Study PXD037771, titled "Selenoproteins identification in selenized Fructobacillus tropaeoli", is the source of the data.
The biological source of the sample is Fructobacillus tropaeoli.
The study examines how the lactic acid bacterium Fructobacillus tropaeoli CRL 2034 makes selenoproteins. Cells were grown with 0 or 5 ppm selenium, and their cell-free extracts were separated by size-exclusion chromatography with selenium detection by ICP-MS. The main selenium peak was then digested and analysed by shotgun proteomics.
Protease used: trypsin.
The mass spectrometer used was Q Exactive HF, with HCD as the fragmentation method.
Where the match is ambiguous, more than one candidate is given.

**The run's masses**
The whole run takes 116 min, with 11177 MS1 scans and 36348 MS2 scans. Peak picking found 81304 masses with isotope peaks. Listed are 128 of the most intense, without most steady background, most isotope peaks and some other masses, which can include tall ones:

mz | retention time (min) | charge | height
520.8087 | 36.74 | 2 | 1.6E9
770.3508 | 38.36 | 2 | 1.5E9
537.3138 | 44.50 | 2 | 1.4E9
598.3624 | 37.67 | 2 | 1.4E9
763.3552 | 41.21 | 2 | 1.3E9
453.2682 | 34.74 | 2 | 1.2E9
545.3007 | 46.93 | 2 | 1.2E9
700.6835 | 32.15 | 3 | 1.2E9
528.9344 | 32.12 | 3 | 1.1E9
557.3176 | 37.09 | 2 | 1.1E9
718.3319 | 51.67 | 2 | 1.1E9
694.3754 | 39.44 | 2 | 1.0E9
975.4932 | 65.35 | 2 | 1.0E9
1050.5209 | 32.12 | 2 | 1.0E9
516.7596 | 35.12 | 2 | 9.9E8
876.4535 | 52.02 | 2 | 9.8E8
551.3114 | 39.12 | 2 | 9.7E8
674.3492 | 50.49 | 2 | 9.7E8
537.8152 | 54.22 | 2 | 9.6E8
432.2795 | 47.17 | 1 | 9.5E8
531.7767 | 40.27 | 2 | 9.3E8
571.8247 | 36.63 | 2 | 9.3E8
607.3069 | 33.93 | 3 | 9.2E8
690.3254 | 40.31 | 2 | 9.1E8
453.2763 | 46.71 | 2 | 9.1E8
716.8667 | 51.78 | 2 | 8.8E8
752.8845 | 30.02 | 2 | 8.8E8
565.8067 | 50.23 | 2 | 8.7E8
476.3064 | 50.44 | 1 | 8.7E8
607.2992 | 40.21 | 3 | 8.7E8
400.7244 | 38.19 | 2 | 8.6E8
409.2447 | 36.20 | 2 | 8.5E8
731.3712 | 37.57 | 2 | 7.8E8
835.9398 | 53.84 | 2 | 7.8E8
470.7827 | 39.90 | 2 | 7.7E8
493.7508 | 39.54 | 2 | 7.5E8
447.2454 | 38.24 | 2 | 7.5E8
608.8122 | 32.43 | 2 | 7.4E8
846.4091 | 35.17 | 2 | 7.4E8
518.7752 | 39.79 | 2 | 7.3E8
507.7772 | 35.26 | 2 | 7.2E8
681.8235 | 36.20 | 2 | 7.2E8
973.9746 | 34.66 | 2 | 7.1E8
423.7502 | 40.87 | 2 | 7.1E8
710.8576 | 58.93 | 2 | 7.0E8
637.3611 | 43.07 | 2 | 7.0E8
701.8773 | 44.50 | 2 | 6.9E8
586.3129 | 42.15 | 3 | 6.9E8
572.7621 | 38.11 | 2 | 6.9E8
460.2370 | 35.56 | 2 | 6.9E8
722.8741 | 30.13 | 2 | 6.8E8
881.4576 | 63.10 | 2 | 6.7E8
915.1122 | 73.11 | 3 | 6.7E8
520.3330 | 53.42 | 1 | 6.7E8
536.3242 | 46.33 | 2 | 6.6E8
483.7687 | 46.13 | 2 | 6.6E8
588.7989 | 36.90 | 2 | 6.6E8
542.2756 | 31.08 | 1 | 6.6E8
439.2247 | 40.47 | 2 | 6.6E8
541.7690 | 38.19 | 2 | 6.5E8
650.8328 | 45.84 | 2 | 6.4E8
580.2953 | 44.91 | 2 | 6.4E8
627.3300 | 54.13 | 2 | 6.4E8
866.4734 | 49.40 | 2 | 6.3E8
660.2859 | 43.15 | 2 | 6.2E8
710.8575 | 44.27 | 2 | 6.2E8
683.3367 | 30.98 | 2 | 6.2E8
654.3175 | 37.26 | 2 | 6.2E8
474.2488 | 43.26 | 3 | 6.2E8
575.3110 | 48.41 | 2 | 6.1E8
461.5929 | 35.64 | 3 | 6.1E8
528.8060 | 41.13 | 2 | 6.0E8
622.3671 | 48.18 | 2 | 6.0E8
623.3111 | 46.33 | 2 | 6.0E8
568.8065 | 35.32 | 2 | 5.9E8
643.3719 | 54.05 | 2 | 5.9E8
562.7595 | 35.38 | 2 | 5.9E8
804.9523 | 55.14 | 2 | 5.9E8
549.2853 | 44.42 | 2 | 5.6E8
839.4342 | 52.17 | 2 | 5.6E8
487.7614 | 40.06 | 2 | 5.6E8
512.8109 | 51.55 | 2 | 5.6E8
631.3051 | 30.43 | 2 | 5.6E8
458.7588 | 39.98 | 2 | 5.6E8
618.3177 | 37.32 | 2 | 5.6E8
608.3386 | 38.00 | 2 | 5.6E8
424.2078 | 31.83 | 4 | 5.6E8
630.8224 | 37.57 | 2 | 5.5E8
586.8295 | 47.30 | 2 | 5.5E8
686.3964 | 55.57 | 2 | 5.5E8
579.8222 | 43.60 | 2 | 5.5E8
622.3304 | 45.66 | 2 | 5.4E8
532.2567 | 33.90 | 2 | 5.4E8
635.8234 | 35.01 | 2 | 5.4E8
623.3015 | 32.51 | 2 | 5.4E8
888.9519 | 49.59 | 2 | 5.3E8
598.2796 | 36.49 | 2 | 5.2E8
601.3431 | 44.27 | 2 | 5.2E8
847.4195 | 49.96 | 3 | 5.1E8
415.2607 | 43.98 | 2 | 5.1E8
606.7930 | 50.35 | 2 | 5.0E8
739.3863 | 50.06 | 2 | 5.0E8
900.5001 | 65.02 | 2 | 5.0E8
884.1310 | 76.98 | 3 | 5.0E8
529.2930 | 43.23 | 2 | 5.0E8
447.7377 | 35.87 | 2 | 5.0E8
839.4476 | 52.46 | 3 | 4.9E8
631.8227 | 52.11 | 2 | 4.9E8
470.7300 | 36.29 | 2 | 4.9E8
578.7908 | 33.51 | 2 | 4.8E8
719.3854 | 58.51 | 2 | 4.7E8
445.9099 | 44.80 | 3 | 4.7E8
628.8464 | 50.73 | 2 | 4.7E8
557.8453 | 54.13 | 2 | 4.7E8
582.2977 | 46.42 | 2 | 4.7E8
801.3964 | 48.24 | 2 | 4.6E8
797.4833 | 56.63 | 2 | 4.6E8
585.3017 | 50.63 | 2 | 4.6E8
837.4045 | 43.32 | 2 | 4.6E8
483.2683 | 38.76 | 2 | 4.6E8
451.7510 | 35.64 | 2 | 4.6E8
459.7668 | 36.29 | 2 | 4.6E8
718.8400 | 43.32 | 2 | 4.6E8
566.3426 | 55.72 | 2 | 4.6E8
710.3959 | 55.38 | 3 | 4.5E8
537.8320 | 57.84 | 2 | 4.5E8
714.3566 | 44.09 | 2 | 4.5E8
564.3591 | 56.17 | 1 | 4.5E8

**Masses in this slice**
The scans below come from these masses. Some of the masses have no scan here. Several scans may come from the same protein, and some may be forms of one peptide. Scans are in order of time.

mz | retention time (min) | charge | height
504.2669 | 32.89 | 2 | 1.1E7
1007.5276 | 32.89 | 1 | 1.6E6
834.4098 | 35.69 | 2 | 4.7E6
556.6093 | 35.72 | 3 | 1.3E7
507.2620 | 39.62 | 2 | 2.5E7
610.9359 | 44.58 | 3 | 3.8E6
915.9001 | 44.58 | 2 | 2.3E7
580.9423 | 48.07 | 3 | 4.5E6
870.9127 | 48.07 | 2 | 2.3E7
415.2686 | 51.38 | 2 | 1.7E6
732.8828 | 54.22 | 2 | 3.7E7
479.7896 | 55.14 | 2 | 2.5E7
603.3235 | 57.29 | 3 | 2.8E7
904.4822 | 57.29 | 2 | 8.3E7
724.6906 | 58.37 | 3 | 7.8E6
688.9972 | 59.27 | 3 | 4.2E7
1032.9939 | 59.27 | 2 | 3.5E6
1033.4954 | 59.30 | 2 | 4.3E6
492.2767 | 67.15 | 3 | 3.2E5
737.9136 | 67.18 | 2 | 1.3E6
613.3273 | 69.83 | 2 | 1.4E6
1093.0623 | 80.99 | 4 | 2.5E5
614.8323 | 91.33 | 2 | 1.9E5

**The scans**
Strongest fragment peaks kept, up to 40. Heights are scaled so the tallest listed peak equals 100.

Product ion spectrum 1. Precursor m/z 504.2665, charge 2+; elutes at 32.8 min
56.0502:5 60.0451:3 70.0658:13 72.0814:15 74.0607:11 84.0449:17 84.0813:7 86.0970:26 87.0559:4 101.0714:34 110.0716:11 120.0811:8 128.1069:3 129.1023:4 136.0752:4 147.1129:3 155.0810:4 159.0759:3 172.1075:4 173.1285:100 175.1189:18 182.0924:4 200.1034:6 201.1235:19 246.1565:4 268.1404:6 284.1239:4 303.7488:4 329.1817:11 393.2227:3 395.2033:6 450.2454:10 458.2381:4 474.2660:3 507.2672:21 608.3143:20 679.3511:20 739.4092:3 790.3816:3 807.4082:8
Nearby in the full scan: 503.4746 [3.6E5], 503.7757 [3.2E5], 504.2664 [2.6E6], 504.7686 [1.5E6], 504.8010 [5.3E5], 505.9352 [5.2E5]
Annotation: a1 at 60.0451 | imm. T at 74.0607 | imm. Q-NH3 at 84.0449 | imm. L/I at 86.0970 | imm. Q at 101.0714 | imm. F at 120.0811 | internal TG at 159.0759 | internal QA-CO at 172.1075 | a2 at 173.1285 | y1 at 175.1189 | internal QA at 200.1034 | b2 at 201.1235 | y2 at 246.1565 | b3 at 329.1817 | y3 at 393.2227 | y8-H2O++ at 395.2033 | y4 at 450.2454 | y5 at 507.2672 | y6 at 608.3143 | y7 at 679.3511 | y8-NH3 at 790.3816 | y8 at 807.4082
Peptide call: SIQATGGFAR (confident)

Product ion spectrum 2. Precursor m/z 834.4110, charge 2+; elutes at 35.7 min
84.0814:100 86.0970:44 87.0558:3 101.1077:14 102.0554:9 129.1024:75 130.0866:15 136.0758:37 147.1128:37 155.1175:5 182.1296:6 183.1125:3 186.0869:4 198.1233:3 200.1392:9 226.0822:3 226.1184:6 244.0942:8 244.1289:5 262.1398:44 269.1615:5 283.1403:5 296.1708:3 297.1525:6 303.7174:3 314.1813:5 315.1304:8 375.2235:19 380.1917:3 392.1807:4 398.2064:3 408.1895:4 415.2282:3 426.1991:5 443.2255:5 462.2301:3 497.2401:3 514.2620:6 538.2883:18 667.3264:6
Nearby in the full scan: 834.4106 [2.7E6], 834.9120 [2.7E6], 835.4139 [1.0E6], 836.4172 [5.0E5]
Annotation: imm. K-NH3 at 84.0814 | imm. L/I at 86.0970 | imm. N at 87.0558 | a1 at 101.1077 | imm. E at 102.0554 | y1-H2O at 129.1024 | y1-NH3 at 130.0866 | imm. Y at 136.0758 | y1 at 147.1128 | b2-H2O at 182.1296 | b2-NH3 at 183.1125 | internal AN at 186.0869 | b2 at 200.1392 | internal NE-H2O at 226.0822 | internal NE at 244.0942 | y2-H2O at 244.1289 | y2 at 262.1398 | b3-H2O at 296.1708 | b3-NH3 at 297.1525 | b3 at 314.1813 | internal ANE at 315.1304 | y3 at 375.2235 | internal YLD at 392.1807 | a4 at 415.2282 | b4-NH3 at 426.1991 | b4 at 443.2255 | b5-NH3 at 497.2401 | b5 at 514.2620 | y4 at 538.2883 | y5 at 667.3264
Peptide call: KANEAGTSEIEYLDK (confident)

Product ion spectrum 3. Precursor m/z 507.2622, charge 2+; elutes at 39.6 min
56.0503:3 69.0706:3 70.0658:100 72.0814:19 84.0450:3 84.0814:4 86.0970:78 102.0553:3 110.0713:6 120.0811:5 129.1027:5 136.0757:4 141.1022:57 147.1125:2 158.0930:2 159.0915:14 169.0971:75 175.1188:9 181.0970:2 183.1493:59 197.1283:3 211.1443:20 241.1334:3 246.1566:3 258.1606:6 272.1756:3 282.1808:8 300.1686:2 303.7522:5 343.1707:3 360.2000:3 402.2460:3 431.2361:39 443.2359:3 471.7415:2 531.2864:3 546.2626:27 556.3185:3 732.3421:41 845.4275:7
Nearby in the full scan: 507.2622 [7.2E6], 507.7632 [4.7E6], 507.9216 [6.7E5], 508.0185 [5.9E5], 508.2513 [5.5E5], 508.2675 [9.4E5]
Annotation: imm. P at 70.0658 | imm. L/I at 86.0970 | a2 at 141.1022 | y1-NH3 at 158.0930 | imm. W at 159.0915 | b2 at 169.0971 | y1 at 175.1188 | internal PI-CO at 183.1493 | internal PI at 211.1443 | y2 at 246.1566 | internal IW-CO at 272.1756 | b3 at 282.1808 | internal IW at 300.1686 | y3-NH3 at 343.1707 | y3 at 360.2000 | y4 at 431.2361 | y8++ at 471.7415 | y5 at 546.2626 | y6 at 732.3421 | y7 at 845.4275
Peptide call: APIWDANAR (confident)

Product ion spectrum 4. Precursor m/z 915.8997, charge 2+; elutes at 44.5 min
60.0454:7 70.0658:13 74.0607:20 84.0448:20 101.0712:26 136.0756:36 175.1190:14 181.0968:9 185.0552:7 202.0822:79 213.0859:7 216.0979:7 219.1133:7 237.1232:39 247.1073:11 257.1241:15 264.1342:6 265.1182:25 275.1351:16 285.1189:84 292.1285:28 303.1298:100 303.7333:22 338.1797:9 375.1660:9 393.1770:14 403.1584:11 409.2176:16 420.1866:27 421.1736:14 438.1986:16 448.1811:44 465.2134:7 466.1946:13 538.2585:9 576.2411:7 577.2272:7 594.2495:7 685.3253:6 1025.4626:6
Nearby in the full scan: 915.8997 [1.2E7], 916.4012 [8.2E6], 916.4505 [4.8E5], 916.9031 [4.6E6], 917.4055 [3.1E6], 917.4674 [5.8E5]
Annotation: a1 at 60.0454 | imm. P at 70.0658 | imm. T at 74.0607 | imm. E-H2O at 84.0448 | imm. Q at 101.0712 | imm. Y at 136.0756 | y1 at 175.1190 | b2-NH3 at 185.0552 | b2 at 202.0822 | internal PD at 213.0859 | internal NT at 216.0979 | internal TY-CO at 237.1232 | internal TY-H2O at 247.1073 | internal YQ-CO at 264.1342 | internal TY at 265.1182 | a3 at 275.1351 | b3-H2O at 285.1189 | internal YQ at 292.1285 | b3 at 303.1298 | y2 at 338.1797 | internal TYQ-H2O at 375.1660 | internal TYQ at 393.1770 | y3 at 409.2176 | a4 at 438.1986 | b4-H2O at 448.1811 | b4 at 466.1946 | y4 at 538.2585 | b5-H2O at 576.2411 | b5-NH3 at 577.2272 | b5 at 594.2495 | y5 at 685.3253 | y8 at 1025.4626
Peptide call: SNTYQPDPENFEAYR (confident)

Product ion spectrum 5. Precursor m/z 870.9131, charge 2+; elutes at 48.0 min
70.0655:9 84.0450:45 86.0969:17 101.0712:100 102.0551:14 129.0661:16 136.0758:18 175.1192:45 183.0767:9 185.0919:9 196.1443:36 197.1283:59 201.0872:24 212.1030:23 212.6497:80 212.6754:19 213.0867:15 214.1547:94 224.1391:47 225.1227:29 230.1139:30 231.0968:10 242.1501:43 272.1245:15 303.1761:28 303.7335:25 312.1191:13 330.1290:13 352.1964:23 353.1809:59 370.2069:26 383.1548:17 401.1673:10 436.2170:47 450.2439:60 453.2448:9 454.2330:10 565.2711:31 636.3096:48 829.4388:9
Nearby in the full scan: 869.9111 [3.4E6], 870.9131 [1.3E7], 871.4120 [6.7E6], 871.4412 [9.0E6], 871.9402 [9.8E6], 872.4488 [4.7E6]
Annotation: imm. E-H2O at 84.0450 | imm. L/I at 86.0969 | a1 at 101.0712 | imm. E at 102.0551 | imm. Y at 136.0758 | y1 at 175.1192 | internal QT-H2O at 212.1030 | internal TE-H2O at 213.0867 | a2 at 214.1547 | b2-H2O at 224.1391 | b2-NH3 at 225.1227 | internal QT at 230.1139 | internal TE at 231.0968 | b2 at 242.1501 | y2 at 303.1761 | b3-H2O at 352.1964 | b3-NH3 at 353.1809 | b3 at 370.2069 | y3 at 450.2439 | b4-H2O at 453.2448 | b4-NH3 at 454.2330 | y4 at 565.2711 | y5 at 636.3096
Peptide call: QLQTEYDNIADFQR (confident)

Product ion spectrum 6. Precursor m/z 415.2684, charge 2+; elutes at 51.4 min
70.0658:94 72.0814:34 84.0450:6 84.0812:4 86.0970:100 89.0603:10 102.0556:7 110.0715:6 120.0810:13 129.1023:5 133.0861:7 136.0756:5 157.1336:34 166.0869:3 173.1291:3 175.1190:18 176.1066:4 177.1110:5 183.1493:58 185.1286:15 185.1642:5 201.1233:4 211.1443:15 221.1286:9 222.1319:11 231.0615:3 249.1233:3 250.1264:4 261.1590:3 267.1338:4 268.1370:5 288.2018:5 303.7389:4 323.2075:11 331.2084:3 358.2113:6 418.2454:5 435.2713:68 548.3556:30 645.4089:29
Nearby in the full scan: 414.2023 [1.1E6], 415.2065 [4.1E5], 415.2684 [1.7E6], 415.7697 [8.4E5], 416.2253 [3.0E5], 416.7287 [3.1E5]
Annotation: imm. P at 70.0658 | imm. L/I at 86.0970 | imm. F at 120.0810 | a2 at 157.1336 | y1 at 175.1190 | internal PI-CO at 183.1493 | b2 at 185.1286 | internal PI at 211.1443 | internal IF at 261.1590 | y2 at 288.2018 | y5++ at 323.2075 | internal PIF at 358.2113 | y3-NH3 at 418.2454 | y3 at 435.2713 | y4 at 548.3556 | y5 at 645.4089
Peptide call: LAPIFIR (confident)

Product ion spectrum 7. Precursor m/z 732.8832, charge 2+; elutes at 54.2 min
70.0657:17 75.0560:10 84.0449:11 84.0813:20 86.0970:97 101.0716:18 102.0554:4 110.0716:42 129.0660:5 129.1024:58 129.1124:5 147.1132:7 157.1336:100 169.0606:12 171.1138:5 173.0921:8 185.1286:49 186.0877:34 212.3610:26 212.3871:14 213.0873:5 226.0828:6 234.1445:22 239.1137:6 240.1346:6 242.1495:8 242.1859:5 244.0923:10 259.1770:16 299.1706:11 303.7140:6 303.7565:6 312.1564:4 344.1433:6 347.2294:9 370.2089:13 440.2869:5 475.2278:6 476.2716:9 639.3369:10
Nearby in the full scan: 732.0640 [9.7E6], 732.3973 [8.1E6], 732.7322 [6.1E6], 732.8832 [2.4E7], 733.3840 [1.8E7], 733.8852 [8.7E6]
Annotation: imm. E-H2O at 84.0449 | imm. K-NH3 at 84.0813 | imm. L/I at 86.0970 | imm. Q at 101.0716 | imm. E at 102.0554 | y1-H2O at 129.1024 | y1 at 147.1132 | a2 at 157.1336 | internal LG at 171.1138 | b2 at 185.1286 | internal GQ at 186.0877 | y2 at 234.1445 | b3 at 242.1495 | internal LGQ at 299.1706 | internal IDD at 344.1433 | y3 at 347.2294 | b4 at 370.2089 | y4 at 476.2716 | y5 at 639.3369
Peptide call: ALGQIDDLYEISK (confident)

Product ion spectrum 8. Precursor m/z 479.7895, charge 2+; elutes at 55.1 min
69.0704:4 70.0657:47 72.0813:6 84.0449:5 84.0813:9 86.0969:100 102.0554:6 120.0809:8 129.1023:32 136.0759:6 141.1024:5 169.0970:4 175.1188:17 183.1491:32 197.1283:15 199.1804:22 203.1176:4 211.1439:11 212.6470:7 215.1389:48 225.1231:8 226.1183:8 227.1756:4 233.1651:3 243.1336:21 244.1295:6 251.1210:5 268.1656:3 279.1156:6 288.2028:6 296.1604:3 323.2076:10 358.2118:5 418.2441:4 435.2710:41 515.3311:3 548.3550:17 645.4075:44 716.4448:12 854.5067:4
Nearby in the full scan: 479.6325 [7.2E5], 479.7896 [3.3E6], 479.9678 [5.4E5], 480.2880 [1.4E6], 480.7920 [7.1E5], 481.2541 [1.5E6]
Relative to scan 6, the neutral mass is about 129.04 Da heavier. Recurring here: that scan's y1, y2, y3, y4, y5 and y5++.
Annotation: imm. P at 70.0657 | imm. E-H2O at 84.0449 | imm. L/I at 86.0969 | a1 at 102.0554 | imm. F at 120.0809 | internal AP-CO at 141.1024 | internal AP at 169.0970 | y1 at 175.1188 | internal PI-CO at 183.1491 | internal PI at 211.1439 | a2 at 215.1389 | b2-H2O at 225.1231 | b2 at 243.1336 | y2 at 288.2028 | b3-H2O at 296.1604 | y5++ at 323.2076 | internal PIF at 358.2118 | y3-NH3 at 418.2441 | y3 at 435.2710 | y4 at 548.3550 | y5 at 645.4075 | y6 at 716.4448
Peptide call: ELAPIFIR (confident)

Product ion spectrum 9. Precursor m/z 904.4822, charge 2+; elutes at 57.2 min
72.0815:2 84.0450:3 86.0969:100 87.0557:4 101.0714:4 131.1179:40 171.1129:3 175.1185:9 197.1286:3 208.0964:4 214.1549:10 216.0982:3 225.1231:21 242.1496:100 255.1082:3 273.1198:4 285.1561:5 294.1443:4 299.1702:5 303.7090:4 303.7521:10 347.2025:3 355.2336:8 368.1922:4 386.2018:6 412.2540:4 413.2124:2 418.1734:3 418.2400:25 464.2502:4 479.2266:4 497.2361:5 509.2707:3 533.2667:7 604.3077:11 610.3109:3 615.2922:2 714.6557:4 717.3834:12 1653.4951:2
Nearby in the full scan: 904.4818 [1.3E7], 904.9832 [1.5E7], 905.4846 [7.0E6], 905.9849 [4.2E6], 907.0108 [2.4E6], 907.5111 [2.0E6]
Annotation: imm. V at 72.0815 | imm. Q-NH3 at 84.0450 | imm. L/I at 86.0969 | imm. N at 87.0557 | imm. Q at 101.0714 | internal LG at 171.1129 | y1 at 175.1185 | a2 at 214.1549 | internal NT at 216.0982 | b2-NH3 at 225.1231 | b2 at 242.1496 | internal GNT-H2O at 255.1082 | internal GNT at 273.1198 | internal LGN at 285.1561 | internal QLG at 299.1702 | y3 at 347.2025 | b3 at 355.2336 | internal LGNT at 386.2018 | b4 at 412.2540 | internal QLGN at 413.2124 | y4 at 418.2400 | b5-NH3 at 509.2707 | y5 at 533.2667 | y6 at 604.3077 | y7 at 717.3834
Peptide call: LQLGNTYTTVLADATAR (confident)

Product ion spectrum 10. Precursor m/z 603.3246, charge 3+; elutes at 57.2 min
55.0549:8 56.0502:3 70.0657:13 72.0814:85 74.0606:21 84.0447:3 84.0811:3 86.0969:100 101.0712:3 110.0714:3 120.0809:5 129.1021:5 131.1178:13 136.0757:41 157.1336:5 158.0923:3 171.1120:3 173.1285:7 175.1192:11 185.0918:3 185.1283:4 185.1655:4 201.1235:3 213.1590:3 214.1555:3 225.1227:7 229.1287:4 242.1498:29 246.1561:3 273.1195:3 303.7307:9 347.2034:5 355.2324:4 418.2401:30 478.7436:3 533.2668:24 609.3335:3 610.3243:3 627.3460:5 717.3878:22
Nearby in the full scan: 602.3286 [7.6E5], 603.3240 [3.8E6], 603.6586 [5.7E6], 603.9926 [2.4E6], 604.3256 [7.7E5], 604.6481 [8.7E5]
The same neutral mass as scan 9, at another charge and at about the same time. Recurring here: that scan's b2, b3, y1, y3, y4, y5 and y7.
Annotation: imm. V at 72.0814 | imm. T at 74.0606 | imm. Q-NH3 at 84.0447 | imm. L/I at 86.0969 | imm. Q at 101.0712 | imm. Y at 136.0757 | internal LA-CO at 157.1336 | y1-NH3 at 158.0923 | internal LG at 171.1120 | internal TV-CO at 173.1285 | y1 at 175.1192 | internal LA at 185.1283 | internal VL-CO at 185.1655 | internal TV at 201.1235 | internal VL at 213.1590 | a2 at 214.1555 | b2-NH3 at 225.1227 | y2-NH3 at 229.1287 | b2 at 242.1498 | y2 at 246.1561 | internal GNT at 273.1195 | y3 at 347.2034 | b3 at 355.2324 | y4 at 418.2401 | y5 at 533.2668 | b6-H2O at 609.3335 | b6-NH3 at 610.3243 | b6 at 627.3460 | y7 at 717.3878
Peptide call: LQLGNTYTTVLADATAR (confident)

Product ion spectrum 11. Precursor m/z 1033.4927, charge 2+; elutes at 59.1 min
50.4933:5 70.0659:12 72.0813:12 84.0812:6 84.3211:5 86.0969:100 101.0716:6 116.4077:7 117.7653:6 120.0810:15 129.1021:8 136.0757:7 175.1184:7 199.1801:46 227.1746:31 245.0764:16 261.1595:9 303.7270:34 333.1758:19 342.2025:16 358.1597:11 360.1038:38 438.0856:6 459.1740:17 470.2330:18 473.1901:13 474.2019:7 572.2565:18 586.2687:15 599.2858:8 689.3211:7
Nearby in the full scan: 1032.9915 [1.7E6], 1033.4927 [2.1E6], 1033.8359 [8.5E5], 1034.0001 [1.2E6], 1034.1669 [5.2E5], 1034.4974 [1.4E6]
Annotation: imm. V at 72.0813 | imm. K-NH3 at 84.0812 | imm. L/I at 86.0969 | imm. F at 120.0810 | y1-H2O at 129.1021 | a2 at 199.1801 | b2 at 227.1746 | internal DE at 245.0764 | internal FL at 261.1595 | y3 at 333.1758 | b3 at 342.2025 | internal LDE at 358.1597 | internal DED at 360.1038 | internal DEDV at 459.1740 | y4 at 470.2330 | b5 at 586.2687 | y5 at 599.2858
Peptide call: LLDEDVFFLTGTDEHGEK as its M+1 isotope (probable)

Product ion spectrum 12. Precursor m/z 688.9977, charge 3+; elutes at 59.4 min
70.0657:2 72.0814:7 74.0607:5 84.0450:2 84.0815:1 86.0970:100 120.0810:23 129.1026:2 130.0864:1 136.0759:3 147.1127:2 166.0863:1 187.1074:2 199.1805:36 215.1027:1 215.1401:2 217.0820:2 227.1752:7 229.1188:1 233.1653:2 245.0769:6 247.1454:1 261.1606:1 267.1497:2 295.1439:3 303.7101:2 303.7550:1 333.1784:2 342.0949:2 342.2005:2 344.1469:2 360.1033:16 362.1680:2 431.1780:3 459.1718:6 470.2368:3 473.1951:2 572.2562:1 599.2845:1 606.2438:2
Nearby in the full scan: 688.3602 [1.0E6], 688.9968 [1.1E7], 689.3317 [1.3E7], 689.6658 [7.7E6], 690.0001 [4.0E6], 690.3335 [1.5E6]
Annotation: imm. V at 72.0814 | y1++ at 74.0607 | imm. E-H2O at 84.0450 | imm. K-NH3 at 84.0815 | imm. L/I at 86.0970 | imm. F at 120.0810 | y1-H2O at 129.1026 | y1-NH3 at 130.0864 | y1 at 147.1127 | internal DV-CO at 187.1074 | a2 at 199.1805 | internal DV at 215.1027 | internal LT at 215.1401 | internal TD at 217.0820 | b2 at 227.1752 | internal LD at 229.1188 | internal FL-CO at 233.1653 | internal DE at 245.0769 | internal VF at 247.1454 | internal FL at 261.1606 | internal FF-CO at 267.1497 | internal FF at 295.1439 | y3 at 333.1784 | internal DED-H2O at 342.0949 | b3 at 342.2005 | internal EDV at 344.1469 | internal DED at 360.1033 | internal DEDV at 459.1718 | y4 at 470.2368 | y5 at 599.2845
Peptide call: LLDEDVFFLTGTDEHGEK (probable)

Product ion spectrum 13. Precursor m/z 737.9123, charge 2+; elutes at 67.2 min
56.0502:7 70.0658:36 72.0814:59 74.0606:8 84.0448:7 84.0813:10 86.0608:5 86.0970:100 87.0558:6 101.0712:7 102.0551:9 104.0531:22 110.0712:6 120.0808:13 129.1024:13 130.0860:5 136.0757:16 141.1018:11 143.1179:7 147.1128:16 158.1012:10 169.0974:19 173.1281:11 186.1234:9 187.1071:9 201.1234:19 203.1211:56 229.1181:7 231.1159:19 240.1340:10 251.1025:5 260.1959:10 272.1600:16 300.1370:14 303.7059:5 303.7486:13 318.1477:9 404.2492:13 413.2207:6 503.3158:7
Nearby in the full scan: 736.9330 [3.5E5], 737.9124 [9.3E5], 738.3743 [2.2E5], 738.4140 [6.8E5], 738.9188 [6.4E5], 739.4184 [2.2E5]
Annotation: imm. V at 72.0814 | imm. E-H2O at 84.0448 | imm. K-NH3 at 84.0813 | imm. L/I at 86.0970 | imm. E at 102.0551 | imm. M at 104.0531 | y1-H2O at 129.1024 | y1-NH3 at 130.0860 | y1 at 147.1128 | internal VS-H2O at 169.0974 | internal SL-CO at 173.1281 | internal VS at 187.1071 | internal SL at 201.1234 | a2 at 203.1211 | internal EV at 229.1181 | b2 at 231.1159 | y2 at 260.1959 | internal SLA at 272.1600 | b3-H2O at 300.1370 | b3 at 318.1477 | y4 at 404.2492 | b4-H2O at 413.2207 | y5 at 503.3158
Peptide call: MVSLALEEVVGSLK (probable)

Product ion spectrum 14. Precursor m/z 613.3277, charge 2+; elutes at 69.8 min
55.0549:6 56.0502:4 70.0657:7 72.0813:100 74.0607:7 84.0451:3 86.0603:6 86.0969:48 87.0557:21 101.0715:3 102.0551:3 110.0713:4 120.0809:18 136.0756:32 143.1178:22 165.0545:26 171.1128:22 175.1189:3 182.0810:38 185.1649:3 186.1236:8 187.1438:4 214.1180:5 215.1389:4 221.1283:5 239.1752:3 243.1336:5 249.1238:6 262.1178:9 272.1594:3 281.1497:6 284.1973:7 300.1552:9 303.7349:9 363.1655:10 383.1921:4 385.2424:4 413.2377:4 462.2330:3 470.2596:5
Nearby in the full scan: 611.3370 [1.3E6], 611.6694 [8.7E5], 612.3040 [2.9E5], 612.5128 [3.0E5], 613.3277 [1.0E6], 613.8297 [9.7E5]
Annotation: imm. V at 72.0813 | imm. T at 74.0607 | imm. E-H2O at 84.0451 | imm. L/I at 86.0969 | imm. N at 87.0557 | imm. E at 102.0551 | imm. F at 120.0809 | imm. Y at 136.0756 | a2 at 143.1178 | b2 at 171.1128 | y1 at 182.0810 | internal NV-CO at 186.1236 | internal IT-CO at 187.1438 | internal NV at 214.1180 | internal IT at 215.1389 | internal TF-CO at 221.1283 | internal LE at 243.1336 | internal TF at 249.1238 | internal FN at 262.1178 | internal GIT at 272.1594 | y2 at 281.1497 | b3 at 284.1973 | internal LEG at 300.1552 | internal TFN at 363.1655 | a4 at 385.2424 | b4 at 413.2377 | internal TFNV at 462.2330 | b5 at 470.2596
Peptide call: AVLEGITFNVY (confident)

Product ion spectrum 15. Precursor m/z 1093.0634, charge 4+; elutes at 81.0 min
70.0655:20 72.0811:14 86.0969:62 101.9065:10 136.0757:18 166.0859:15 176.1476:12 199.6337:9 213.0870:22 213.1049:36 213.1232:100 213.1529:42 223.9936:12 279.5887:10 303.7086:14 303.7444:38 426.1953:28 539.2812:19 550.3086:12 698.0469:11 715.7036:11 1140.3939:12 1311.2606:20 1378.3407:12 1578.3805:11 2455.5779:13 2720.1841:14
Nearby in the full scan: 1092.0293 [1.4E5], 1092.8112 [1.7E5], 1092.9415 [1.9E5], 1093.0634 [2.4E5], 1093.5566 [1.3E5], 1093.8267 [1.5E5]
Annotation: nothing assigned
Peptide call: unidentified

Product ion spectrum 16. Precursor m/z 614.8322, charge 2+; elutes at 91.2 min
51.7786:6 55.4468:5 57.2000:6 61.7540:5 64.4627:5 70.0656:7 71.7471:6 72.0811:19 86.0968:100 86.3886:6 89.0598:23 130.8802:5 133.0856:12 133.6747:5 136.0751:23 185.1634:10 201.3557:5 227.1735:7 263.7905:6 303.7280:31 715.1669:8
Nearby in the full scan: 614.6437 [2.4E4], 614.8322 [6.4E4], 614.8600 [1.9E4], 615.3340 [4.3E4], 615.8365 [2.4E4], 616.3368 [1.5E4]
Annotation: nothing assigned
Peptide call: unidentified

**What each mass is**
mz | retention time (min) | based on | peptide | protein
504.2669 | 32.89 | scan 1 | SIQATGGFAR | Gluconate kinase (A0A3F3GYL8)
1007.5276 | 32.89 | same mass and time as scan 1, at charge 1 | SIQATGGFAR | Gluconate kinase (A0A3F3GYL8)
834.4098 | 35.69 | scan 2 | KANEAGTSEIEYLDK | metG
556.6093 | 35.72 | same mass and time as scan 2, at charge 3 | KANEAGTSEIEYLDK | metG
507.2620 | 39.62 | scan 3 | APIWDANAR | Gluconate kinase (A0A3F3GYL8)
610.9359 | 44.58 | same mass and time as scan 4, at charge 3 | SNTYQPDPENFEAYR | Gluconate kinase (A0A3F3GYL8)
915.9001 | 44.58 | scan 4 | SNTYQPDPENFEAYR | Gluconate kinase (A0A3F3GYL8)
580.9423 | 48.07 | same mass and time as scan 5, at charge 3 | QLQTEYDNIADFQR | Gluconate kinase (A0A3F3GYL8)
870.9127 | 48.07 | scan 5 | QLQTEYDNIADFQR | Gluconate kinase (A0A3F3GYL8)
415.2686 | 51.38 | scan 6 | LAPIFIR | Gluconate kinase (A0A3F3GYL8)
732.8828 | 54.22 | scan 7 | ALGQIDDLYEISK | Gluconate kinase (A0A3F3GYL8)
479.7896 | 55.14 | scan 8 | ELAPIFIR | Gluconate kinase (A0A3F3GYL8)
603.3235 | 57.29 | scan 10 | LQLGNTYTTVLADATAR | metG
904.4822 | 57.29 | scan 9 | LQLGNTYTTVLADATAR | metG
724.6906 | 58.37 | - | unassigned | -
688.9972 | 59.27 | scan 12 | LLDEDVFFLTGTDEHGEK | metG
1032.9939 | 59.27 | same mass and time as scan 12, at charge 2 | LLDEDVFFLTGTDEHGEK | metG
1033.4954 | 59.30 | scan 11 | LLDEDVFFLTGTDEHGEK as its M+1 isotope | metG
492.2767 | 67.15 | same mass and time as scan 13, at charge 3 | MVSLALEEVVGSLK | Gluconate kinase (A0A3F3GYL8)
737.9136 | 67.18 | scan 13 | MVSLALEEVVGSLK | Gluconate kinase (A0A3F3GYL8)
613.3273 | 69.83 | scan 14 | AVLEGITFNVY | Gluconate kinase (A0A3F3GYL8)
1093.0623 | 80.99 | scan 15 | unassigned | -
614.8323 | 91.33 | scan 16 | unassigned | -

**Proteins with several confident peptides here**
- Scans 1, 3, 4, 5, 6, 7, 8, 13 and 14: 9 peptides of Gluconate kinase (FTRO_0030910, A0A3F3GYL8). These scans cover residues 356-364, 382-416, 452-464, 469-491 and 495-508 of its 512 residues.
- Scans 2, 9, 10, 11 and 12: 3 peptides of Methionine--tRNA ligase (metG, A0A3F3HG39). These scans cover residues 20-36, 40-57 and 61-75 of its 680 residues.